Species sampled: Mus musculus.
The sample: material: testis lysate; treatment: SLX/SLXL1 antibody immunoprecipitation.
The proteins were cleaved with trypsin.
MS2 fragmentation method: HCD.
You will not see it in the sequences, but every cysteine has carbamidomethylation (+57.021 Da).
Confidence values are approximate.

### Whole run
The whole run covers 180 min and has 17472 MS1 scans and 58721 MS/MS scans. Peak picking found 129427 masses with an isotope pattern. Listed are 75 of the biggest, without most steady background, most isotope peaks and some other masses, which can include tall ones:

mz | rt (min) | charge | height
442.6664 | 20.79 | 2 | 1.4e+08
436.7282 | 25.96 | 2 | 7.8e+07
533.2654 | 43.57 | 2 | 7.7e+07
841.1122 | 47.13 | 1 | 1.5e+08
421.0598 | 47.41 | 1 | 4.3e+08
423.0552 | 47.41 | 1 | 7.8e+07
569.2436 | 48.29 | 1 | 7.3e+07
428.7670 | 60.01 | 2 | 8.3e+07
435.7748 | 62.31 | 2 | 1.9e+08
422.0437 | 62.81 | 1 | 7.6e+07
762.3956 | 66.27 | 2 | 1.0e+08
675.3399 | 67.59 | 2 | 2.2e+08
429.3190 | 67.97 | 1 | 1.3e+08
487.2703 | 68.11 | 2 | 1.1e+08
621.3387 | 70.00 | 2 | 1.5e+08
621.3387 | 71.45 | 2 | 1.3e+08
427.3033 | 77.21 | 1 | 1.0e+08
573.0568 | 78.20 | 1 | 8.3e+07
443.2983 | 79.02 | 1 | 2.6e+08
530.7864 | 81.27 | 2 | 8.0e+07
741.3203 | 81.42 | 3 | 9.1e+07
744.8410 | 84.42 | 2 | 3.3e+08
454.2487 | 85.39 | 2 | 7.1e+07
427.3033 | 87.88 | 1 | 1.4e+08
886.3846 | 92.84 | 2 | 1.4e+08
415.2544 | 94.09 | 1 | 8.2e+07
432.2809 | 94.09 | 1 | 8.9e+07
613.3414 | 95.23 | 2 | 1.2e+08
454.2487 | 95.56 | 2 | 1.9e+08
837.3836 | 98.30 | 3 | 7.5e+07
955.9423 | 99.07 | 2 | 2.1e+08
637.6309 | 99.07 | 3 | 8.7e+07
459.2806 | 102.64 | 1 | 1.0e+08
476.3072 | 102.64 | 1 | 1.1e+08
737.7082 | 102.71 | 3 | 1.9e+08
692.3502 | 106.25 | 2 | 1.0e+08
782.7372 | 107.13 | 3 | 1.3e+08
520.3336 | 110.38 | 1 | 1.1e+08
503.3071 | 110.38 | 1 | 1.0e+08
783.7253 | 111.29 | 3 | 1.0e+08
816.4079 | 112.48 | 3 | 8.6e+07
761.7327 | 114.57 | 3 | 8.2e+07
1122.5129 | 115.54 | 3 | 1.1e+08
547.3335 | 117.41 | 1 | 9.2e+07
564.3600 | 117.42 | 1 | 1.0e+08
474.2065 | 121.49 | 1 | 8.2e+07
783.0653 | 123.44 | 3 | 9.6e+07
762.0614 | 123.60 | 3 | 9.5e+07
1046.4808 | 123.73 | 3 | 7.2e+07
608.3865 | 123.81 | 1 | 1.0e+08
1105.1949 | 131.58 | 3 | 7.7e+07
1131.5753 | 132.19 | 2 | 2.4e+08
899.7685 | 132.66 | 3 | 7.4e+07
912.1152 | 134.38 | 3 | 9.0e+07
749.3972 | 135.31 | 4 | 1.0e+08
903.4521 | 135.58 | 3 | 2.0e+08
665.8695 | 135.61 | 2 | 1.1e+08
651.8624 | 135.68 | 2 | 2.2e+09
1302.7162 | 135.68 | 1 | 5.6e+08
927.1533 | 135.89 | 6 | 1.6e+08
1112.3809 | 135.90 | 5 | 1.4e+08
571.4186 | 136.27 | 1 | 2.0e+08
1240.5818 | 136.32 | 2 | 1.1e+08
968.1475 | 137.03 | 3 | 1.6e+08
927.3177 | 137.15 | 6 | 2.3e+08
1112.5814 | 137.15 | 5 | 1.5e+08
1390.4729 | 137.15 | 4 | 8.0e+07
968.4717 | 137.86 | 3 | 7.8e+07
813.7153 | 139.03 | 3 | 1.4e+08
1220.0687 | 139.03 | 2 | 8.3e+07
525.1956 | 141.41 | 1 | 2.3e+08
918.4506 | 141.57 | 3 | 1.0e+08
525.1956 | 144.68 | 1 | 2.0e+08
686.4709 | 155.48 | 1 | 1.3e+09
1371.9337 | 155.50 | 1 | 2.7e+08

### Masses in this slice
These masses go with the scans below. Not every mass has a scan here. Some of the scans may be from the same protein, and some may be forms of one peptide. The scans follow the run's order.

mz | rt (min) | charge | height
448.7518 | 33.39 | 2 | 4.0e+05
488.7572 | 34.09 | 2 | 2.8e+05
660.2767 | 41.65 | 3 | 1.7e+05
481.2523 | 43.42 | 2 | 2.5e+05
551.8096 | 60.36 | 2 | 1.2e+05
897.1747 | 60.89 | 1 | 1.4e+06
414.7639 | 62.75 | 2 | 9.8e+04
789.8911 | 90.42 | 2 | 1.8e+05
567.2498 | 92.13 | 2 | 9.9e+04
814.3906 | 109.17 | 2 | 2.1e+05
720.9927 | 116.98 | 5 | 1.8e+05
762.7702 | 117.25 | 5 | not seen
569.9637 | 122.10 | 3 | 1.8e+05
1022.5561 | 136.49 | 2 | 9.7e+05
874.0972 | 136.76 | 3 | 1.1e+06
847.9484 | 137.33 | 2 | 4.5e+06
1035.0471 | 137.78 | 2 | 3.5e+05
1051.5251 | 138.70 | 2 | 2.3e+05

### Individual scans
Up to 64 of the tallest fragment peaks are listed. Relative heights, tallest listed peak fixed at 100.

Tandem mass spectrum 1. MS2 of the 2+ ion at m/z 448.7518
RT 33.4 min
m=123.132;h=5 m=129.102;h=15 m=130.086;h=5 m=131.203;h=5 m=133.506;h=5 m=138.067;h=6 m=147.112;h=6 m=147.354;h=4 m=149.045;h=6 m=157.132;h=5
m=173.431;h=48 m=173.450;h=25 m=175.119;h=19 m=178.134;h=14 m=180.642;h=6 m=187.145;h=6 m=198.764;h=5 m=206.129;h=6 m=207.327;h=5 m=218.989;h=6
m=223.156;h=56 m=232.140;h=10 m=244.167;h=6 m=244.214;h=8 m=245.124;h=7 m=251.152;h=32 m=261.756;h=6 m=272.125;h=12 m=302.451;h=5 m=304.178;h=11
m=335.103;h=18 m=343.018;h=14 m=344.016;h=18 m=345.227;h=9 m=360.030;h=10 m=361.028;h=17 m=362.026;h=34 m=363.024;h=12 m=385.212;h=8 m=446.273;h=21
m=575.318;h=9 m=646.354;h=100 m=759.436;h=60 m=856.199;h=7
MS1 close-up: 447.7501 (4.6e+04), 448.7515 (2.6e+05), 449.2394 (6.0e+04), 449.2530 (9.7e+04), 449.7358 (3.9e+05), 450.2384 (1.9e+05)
Ranking:
1. HLAEAISR (prob. 99%)
Source protein: Outer dynein arm-docking complex subunit 2 (Odad2, B2RY50)
Assigned peaks:
y6: 646.35
y7: 759.44
a2: 223.16
b2: 251.15
y4: 446.27
y1: 175.12
int(AEA): 272.13
b3-H2O: 304.18
y5: 575.32
y2-NH3: 245.12

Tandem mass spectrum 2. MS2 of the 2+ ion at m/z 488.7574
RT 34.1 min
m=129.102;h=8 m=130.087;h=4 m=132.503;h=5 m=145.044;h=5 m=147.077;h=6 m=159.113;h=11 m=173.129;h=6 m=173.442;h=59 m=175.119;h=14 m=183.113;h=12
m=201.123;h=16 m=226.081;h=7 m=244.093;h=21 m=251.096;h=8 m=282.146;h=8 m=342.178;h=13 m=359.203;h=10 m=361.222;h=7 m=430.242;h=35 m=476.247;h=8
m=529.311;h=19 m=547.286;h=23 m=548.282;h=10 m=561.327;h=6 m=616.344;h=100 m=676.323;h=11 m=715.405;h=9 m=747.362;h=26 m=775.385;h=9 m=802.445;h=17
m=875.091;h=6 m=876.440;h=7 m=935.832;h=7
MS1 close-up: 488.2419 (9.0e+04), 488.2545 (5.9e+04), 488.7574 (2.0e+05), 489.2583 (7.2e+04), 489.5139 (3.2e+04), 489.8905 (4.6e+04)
Ranking:
1. SSSVSVAPSR (prob. 99%)
Source protein: Outer dynein arm-docking complex subunit 2 (Odad2, B2RY50)
Assigned peaks:
y6: 616.34
y4: 430.24
b3-H2O: 244.09
y5: 529.31
y8: 802.45
y1: 175.12
y3-NH3: 342.18
y3: 359.20
y7: 715.41
a2: 147.08
Another precursor seems to contribute: EVAEADSVR/2 at m/z 488.24, with y3 361.22, y4 476.25, y5 547.29, y6 676.32, y7 747.36

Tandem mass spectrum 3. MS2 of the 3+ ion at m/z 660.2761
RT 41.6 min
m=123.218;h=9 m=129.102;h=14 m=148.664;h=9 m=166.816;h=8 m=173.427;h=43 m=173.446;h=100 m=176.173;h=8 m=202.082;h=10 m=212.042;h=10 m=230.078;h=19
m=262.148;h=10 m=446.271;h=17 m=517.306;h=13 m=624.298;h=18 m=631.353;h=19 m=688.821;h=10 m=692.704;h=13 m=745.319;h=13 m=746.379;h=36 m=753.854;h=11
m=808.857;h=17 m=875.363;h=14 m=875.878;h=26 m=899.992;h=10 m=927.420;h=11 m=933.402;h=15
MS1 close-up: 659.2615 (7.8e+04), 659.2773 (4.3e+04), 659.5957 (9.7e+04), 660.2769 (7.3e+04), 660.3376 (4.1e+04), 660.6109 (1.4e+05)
Ranking:
1. NDDEEEDEEKDNAALSR (prob. 99%)
Source protein: Spermatogenesis-associated protein 1 (Spata1, Q9D5R4)
Assigned peaks:
y7: 746.38
y6: 631.35
b2: 230.08
y11(2+): 624.30
y14-H2O(2+): 808.86
y4: 446.27
y15(2+): 875.36
y5: 517.31
y12(2+): 688.82
a2: 202.08
y2: 262.15

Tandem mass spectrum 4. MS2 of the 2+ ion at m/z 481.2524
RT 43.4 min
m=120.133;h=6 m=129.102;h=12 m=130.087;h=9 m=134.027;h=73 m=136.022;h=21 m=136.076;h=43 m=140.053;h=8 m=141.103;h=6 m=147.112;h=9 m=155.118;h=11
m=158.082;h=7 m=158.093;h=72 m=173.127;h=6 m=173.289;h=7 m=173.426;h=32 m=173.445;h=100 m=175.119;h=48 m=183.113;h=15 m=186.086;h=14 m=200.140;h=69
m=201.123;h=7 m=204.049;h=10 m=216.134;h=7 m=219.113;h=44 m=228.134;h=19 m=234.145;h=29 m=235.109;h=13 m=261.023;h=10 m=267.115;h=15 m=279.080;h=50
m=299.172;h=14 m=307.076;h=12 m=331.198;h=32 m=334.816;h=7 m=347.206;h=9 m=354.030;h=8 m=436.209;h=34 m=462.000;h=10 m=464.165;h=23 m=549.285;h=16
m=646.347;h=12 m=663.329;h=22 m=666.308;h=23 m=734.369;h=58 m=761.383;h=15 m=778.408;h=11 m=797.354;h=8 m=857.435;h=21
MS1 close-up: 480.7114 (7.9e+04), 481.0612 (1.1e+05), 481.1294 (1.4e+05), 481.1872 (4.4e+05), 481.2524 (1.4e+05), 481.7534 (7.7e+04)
Ranking:
1. NLANISDSK (prob. 99%)
Source protein: Spermatogenesis-associated protein 1 (Spata1, Q9D5R4)
Assigned peaks:
a2: 200.14
y7: 734.37
y4: 436.21
y2: 234.15
y6: 663.33
b2: 228.13
y5: 549.29
b3: 299.17
y1-H2O: 129.10
y1-NH3: 130.09
y1: 147.11
y2-H2O: 216.13

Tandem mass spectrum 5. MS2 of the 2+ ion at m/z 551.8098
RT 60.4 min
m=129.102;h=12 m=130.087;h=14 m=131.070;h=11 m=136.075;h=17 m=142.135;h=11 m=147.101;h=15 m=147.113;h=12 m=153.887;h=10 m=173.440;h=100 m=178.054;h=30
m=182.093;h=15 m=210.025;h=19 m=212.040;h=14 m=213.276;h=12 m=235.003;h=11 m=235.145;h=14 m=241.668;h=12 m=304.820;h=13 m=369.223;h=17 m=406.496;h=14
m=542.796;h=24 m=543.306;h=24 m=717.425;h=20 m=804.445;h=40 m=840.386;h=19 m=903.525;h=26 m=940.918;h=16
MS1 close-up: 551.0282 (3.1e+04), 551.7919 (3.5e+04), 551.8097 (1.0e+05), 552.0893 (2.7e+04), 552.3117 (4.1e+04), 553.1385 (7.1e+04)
Ranking:
1. QAVSDLQTLK (prob. 90%)
Source protein: Spermatogenesis-associated protein 1 (Spata1, Q9D5R4)
Assigned peaks:
y7: 804.45
y8: 903.53
p-NH3(2+): 543.31
p-H2O(2+): 542.80
y6: 717.43
b2-H2O: 182.09
y1-NH3: 130.09
y1-H2O: 129.10
y1: 147.11

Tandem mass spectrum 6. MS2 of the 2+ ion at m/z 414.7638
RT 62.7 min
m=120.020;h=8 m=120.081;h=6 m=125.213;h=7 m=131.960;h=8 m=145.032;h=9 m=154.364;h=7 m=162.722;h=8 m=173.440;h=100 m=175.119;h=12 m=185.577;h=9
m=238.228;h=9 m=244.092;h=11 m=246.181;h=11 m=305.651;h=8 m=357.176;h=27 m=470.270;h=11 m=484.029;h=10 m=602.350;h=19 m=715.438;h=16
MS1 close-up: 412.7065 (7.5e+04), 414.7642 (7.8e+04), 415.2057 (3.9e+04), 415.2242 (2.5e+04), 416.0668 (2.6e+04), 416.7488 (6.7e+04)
Ranking:
1. IIENLVK (prob. 95%)
Source protein: Outer dynein arm-docking complex subunit 2 (Odad2, B2RY50)
Assigned peaks:
y5: 602.35
y6: 715.44
y2: 246.18
b4: 470.27

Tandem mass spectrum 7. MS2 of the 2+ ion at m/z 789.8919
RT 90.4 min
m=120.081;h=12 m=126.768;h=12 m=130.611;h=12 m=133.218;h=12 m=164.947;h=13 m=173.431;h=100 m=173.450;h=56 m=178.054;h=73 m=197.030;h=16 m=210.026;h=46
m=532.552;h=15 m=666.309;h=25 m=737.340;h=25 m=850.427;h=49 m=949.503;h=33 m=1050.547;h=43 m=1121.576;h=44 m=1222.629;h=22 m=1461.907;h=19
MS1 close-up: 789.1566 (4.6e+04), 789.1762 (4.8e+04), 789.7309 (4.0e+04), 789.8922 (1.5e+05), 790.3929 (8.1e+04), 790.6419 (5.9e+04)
Ranking:
1. GGNQTATVIALCSMR (prob. 99%)
Source protein: Outer dynein arm-docking complex subunit 2 (Odad2, B2RY50)
Assigned peaks:
y7: 850.43
y10: 1121.58
y9: 1050.55
y8: 949.50
y5: 666.31
y6: 737.34
y11: 1222.63

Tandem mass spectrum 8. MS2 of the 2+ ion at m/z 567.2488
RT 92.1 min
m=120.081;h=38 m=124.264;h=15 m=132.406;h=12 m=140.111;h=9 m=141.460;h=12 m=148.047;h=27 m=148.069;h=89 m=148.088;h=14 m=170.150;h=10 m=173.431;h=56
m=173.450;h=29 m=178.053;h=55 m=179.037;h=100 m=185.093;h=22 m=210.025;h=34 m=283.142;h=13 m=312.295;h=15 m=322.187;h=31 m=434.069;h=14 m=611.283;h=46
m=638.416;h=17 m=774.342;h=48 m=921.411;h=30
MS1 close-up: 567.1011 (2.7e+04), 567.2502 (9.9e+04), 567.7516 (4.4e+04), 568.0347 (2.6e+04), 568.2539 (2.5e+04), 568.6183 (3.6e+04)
Ranking:
1. DPFYSSDFR (prob. 99%)
Source protein: Calmin (Clmn, Q8C5W0)
Assigned peaks:
y6: 774.34
y5: 611.28
immonium F: 120.08
y2: 322.19
y7: 921.41
a2: 185.09

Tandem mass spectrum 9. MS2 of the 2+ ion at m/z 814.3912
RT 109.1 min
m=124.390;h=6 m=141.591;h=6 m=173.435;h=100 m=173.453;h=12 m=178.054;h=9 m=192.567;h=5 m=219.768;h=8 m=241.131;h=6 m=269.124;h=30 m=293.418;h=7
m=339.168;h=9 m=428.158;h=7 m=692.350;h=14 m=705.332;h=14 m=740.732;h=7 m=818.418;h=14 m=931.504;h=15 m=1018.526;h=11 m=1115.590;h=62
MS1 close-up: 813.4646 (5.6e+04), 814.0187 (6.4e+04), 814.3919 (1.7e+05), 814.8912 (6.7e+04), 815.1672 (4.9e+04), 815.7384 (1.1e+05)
Ranking:
1. DEPGNPSLLENTWR (prob. 90%)
Source protein: Spermatogenesis-associated protein 1 (Spata1, Q9D5R4)
Assigned peaks:
y9: 1115.59
int(PGN): 269.12
y7: 931.50
y6: 818.42
y12(2+): 692.35
y5: 705.33
y8: 1018.53

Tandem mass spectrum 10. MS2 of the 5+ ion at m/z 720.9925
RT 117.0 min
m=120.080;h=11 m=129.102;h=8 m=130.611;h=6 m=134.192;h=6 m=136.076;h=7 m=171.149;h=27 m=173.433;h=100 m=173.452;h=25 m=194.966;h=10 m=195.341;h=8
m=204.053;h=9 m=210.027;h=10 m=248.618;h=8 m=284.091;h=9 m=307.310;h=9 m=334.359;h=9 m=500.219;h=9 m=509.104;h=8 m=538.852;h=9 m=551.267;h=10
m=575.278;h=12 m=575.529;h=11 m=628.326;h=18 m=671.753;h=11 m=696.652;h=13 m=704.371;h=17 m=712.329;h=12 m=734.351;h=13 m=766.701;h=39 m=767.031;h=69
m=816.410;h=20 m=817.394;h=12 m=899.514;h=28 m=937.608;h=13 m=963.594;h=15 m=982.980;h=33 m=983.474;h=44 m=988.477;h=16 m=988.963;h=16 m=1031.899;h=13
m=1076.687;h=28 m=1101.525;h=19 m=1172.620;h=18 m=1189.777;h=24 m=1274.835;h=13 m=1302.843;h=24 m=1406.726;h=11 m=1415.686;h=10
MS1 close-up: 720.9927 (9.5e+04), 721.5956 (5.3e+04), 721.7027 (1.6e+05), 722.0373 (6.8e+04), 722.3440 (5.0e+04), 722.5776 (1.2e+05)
Ranking:
1. LLQLRPELLLLPPQSAADGGPCRPELHPMQPR via the M+1 peak (prob. 85%)
2. anything else (prob. 15%)
Source protein: Transcription factor SOX-30 (Sox30, Q8CGW4)
Assigned peaks:
y21(3+) M+1: 767.03
y21(3+): 766.70
b9: 1076.69
b10: 1189.78
b11: 1302.84
y14(2+): 816.41
y5: 628.33
y18(2+): 988.48
b8: 963.59
y20(3+): 734.35
b9(2+): 538.85

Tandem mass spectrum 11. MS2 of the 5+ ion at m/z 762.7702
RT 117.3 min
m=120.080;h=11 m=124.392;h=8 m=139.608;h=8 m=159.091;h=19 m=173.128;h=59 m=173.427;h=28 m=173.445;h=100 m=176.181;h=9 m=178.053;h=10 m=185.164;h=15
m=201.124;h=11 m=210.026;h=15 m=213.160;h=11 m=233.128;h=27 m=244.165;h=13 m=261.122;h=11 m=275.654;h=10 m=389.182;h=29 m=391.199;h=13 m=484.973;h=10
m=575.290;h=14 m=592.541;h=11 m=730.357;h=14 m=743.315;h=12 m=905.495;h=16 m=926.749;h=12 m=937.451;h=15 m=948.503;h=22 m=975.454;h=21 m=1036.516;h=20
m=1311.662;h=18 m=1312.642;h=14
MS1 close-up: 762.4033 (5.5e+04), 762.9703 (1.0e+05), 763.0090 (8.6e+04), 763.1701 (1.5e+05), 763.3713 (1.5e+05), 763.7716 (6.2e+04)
Ranking: none found

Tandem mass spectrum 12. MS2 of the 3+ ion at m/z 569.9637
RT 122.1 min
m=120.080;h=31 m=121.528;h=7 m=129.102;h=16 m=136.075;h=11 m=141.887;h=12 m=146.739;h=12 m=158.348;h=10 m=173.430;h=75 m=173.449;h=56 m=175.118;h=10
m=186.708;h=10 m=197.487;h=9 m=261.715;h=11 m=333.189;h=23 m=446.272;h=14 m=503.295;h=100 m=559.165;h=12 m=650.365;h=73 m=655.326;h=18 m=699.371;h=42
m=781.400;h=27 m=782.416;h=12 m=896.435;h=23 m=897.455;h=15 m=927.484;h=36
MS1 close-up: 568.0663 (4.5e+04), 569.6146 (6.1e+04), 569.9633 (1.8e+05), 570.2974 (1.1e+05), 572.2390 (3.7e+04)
Ranking:
1. SGKPSELLDMFGISAR (prob. 99%)
Source protein: Transketolase-like protein 2 (Tktl2, Q9D4D4)
Assigned peaks:
y5: 503.30
y6: 650.37
b7: 699.37
b9: 927.48
immonium F: 120.08
y7: 781.40
y8: 896.44
y3: 333.19
y4: 446.27
y14(2+): 782.42
y1: 175.12

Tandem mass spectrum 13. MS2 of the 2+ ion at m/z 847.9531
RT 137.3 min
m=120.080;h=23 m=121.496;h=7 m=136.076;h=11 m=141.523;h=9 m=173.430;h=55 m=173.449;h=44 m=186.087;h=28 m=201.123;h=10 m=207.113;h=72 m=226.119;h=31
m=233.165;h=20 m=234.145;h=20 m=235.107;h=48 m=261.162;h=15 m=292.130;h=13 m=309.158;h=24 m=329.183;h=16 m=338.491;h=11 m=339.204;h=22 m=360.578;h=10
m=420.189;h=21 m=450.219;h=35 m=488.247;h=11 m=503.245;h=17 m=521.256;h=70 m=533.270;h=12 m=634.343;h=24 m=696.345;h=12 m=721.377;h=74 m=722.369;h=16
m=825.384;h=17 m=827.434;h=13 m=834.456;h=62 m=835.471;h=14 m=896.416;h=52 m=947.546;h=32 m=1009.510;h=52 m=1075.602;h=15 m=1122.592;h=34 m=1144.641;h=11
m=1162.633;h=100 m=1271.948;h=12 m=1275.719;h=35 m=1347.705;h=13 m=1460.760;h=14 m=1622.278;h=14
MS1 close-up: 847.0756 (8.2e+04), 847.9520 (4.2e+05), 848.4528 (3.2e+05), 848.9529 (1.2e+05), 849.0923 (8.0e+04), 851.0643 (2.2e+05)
Ranking:
1. SFGQLSQLLSIATDSK (prob. 99%)
Source protein: Outer dynein arm-docking complex subunit 2 (Odad2, B2RY50)
Assigned peaks:
y11: 1162.63
y7: 721.38
a2: 207.11
y5: 521.26
y8: 834.46
b2: 235.11
y4: 450.22
y12: 1275.72
y9: 947.55
int(GQ): 186.09
y6: 634.34
immonium F: 120.08
b4: 420.19
y2: 234.15
y5-H2O: 503.25
int(QLS): 329.18
y10: 1075.60
b3: 292.13
b5: 533.27
int(LS): 201.12

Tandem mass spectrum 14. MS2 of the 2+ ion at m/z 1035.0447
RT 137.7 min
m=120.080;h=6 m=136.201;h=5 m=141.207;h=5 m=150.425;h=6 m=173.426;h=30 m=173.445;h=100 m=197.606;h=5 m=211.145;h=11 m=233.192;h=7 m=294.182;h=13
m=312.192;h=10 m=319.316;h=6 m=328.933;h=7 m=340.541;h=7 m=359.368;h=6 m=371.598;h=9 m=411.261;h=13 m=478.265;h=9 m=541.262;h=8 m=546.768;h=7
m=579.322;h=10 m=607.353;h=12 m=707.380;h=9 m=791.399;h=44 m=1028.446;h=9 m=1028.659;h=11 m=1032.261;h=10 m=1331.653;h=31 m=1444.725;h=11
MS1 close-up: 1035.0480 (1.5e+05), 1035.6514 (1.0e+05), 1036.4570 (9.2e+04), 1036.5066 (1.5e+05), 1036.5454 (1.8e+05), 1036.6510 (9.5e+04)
Ranking:
1. DVPLTVLPSDAGIPDTPFSK (prob. 90%)
Source protein: Transcription factor SOX-30 (Sox30, Q8CGW4)
Assigned peaks:
y7: 791.40
y13: 1331.65
int(VPLT): 411.26
int(PLT-H2O): 294.18
b6-H2O: 607.35
y14: 1444.73
y5: 579.32
int(PLT): 312.19
y4: 478.27
int(PSDAGI): 541.26
immonium F: 120.08

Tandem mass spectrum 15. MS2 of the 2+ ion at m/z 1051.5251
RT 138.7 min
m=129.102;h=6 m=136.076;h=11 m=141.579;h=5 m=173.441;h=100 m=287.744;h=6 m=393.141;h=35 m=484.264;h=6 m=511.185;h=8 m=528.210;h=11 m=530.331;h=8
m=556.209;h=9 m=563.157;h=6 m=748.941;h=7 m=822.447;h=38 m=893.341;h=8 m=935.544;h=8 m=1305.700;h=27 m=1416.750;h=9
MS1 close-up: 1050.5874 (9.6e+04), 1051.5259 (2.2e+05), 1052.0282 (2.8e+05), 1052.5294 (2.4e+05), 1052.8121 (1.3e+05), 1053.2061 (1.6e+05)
Ranking:
1. YNDYIQPICLPFGVFQK (prob. 90%)
Source protein: Transmembrane protease serine 12 (Tmprss12, Q3V0Q7)
Assigned peaks:
y7: 822.45
b3: 393.14
y11: 1305.70
immonium Y: 136.08
a4: 528.21
b4: 556.21
y12-NH3: 1416.75
y8: 935.54
y1-H2O: 129.10

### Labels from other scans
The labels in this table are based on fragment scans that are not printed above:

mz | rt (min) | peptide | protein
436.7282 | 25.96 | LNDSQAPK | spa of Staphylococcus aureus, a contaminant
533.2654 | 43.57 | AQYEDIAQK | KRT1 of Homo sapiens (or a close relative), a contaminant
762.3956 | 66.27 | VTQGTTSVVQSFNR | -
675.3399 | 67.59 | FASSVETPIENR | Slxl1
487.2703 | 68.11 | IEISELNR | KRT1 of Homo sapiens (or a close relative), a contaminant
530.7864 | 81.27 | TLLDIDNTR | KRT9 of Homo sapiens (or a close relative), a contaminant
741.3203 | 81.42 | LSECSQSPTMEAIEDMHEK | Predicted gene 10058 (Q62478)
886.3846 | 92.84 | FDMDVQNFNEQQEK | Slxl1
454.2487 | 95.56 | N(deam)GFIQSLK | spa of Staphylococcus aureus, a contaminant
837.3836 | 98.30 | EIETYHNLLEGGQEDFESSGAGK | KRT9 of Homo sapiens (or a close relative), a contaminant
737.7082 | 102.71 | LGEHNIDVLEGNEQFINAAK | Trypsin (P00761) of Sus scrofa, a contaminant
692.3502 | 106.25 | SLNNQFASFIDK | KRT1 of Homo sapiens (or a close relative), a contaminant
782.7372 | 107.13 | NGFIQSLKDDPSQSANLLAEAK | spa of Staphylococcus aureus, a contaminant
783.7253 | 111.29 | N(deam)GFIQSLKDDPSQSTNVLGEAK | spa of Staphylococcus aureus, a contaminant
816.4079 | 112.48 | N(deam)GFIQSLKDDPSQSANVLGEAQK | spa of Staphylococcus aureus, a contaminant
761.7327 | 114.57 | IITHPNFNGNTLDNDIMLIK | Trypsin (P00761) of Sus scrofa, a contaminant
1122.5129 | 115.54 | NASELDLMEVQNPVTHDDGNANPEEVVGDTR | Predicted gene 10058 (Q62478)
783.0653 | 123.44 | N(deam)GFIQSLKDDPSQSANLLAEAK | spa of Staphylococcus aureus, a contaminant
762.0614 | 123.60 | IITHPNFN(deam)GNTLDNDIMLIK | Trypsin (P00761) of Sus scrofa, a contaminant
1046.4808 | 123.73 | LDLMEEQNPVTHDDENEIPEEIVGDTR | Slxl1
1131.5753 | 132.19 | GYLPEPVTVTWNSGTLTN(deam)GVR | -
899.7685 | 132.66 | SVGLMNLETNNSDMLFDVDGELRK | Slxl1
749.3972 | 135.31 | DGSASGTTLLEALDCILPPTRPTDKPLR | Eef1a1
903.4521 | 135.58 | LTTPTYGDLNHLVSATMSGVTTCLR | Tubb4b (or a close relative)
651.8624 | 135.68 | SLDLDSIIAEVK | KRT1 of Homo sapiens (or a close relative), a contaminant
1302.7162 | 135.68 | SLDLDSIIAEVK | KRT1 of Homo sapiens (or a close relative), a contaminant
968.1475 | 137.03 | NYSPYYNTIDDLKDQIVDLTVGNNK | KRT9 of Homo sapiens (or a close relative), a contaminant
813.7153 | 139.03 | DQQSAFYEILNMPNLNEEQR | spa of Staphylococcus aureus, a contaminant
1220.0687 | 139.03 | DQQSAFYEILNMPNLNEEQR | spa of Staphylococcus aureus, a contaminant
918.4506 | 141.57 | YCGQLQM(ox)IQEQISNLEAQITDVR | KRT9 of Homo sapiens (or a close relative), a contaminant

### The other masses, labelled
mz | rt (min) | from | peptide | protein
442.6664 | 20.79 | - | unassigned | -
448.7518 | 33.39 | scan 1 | HLAEAISR | Odad2
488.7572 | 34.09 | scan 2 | SSSVSVAPSR | Odad2
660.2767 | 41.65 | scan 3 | NDDEEEDEEKDNAALSR | Spata1
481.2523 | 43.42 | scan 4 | NLANISDSK | Spata1
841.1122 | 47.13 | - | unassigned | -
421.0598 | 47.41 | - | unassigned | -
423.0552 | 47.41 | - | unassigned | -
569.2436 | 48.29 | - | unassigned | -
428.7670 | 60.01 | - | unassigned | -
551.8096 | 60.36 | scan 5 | QAVSDLQTLK | Spata1
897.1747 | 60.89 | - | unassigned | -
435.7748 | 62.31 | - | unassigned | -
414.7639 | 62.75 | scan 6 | IIENLVK | Odad2
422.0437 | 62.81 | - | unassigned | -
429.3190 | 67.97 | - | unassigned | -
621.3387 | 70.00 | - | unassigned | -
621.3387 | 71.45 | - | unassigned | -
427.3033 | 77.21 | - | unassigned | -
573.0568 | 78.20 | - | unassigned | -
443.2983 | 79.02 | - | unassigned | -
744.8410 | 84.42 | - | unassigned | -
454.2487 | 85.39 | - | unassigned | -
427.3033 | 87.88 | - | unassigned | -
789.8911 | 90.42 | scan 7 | GGNQTATVIALCSMR | Odad2
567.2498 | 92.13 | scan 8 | DPFYSSDFR | Clmn
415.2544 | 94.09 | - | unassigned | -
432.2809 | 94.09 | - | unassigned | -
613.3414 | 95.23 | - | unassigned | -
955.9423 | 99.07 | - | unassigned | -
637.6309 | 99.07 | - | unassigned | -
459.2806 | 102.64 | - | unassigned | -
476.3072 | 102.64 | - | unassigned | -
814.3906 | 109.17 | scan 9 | DEPGNPSLLENTWR | Spata1
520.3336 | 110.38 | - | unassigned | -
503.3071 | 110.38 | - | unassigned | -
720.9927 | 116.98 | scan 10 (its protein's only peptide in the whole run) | LLQLRPELLLLPPQSAADGGPCRPELHPMQPR via the M+1 peak | Sox30 (rests on one peptide)
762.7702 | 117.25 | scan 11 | unassigned | -
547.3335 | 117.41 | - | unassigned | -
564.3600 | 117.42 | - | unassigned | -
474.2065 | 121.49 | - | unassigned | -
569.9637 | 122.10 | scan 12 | SGKPSELLDMFGISAR | Tktl2
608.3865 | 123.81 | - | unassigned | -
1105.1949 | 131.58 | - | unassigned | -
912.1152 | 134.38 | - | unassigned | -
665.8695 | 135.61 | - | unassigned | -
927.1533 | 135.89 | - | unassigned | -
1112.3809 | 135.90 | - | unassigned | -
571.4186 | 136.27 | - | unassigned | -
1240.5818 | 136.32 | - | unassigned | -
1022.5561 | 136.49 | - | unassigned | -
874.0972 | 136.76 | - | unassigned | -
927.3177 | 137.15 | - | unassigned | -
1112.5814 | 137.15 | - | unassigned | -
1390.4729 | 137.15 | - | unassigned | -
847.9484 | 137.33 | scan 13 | SFGQLSQLLSIATDSK | Odad2
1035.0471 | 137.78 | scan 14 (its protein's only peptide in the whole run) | DVPLTVLPSDAGIPDTPFSK | Sox30 (rests on one peptide)
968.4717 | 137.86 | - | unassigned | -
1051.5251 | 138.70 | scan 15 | YNDYIQPICLPFGVFQK | Tmprss12
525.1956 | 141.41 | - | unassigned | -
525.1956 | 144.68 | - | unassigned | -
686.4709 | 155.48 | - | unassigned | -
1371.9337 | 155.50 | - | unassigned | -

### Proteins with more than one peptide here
- Scans 1, 2, 6, 7 and 13: 5 peptides of Outer dynein arm-docking complex subunit 2 (Odad2, B2RY50). These scans cover residues 103-118, 392-401, 456-470, 667-673 and 934-941 of its 1037 residues.
- Scans 3, 4, 5 and 9: 4 peptides of Spermatogenesis-associated protein 1 (Spata1, Q9D5R4). These scans cover residues 158-171, 216-232, 367-375 and 412-421 of its 444 residues.
- Scans 10 and 14: 2 peptides of Transcription factor SOX-30 (Sox30, Q8CGW4). These scans cover residues 128-159 and 341-360 of its 782 residues.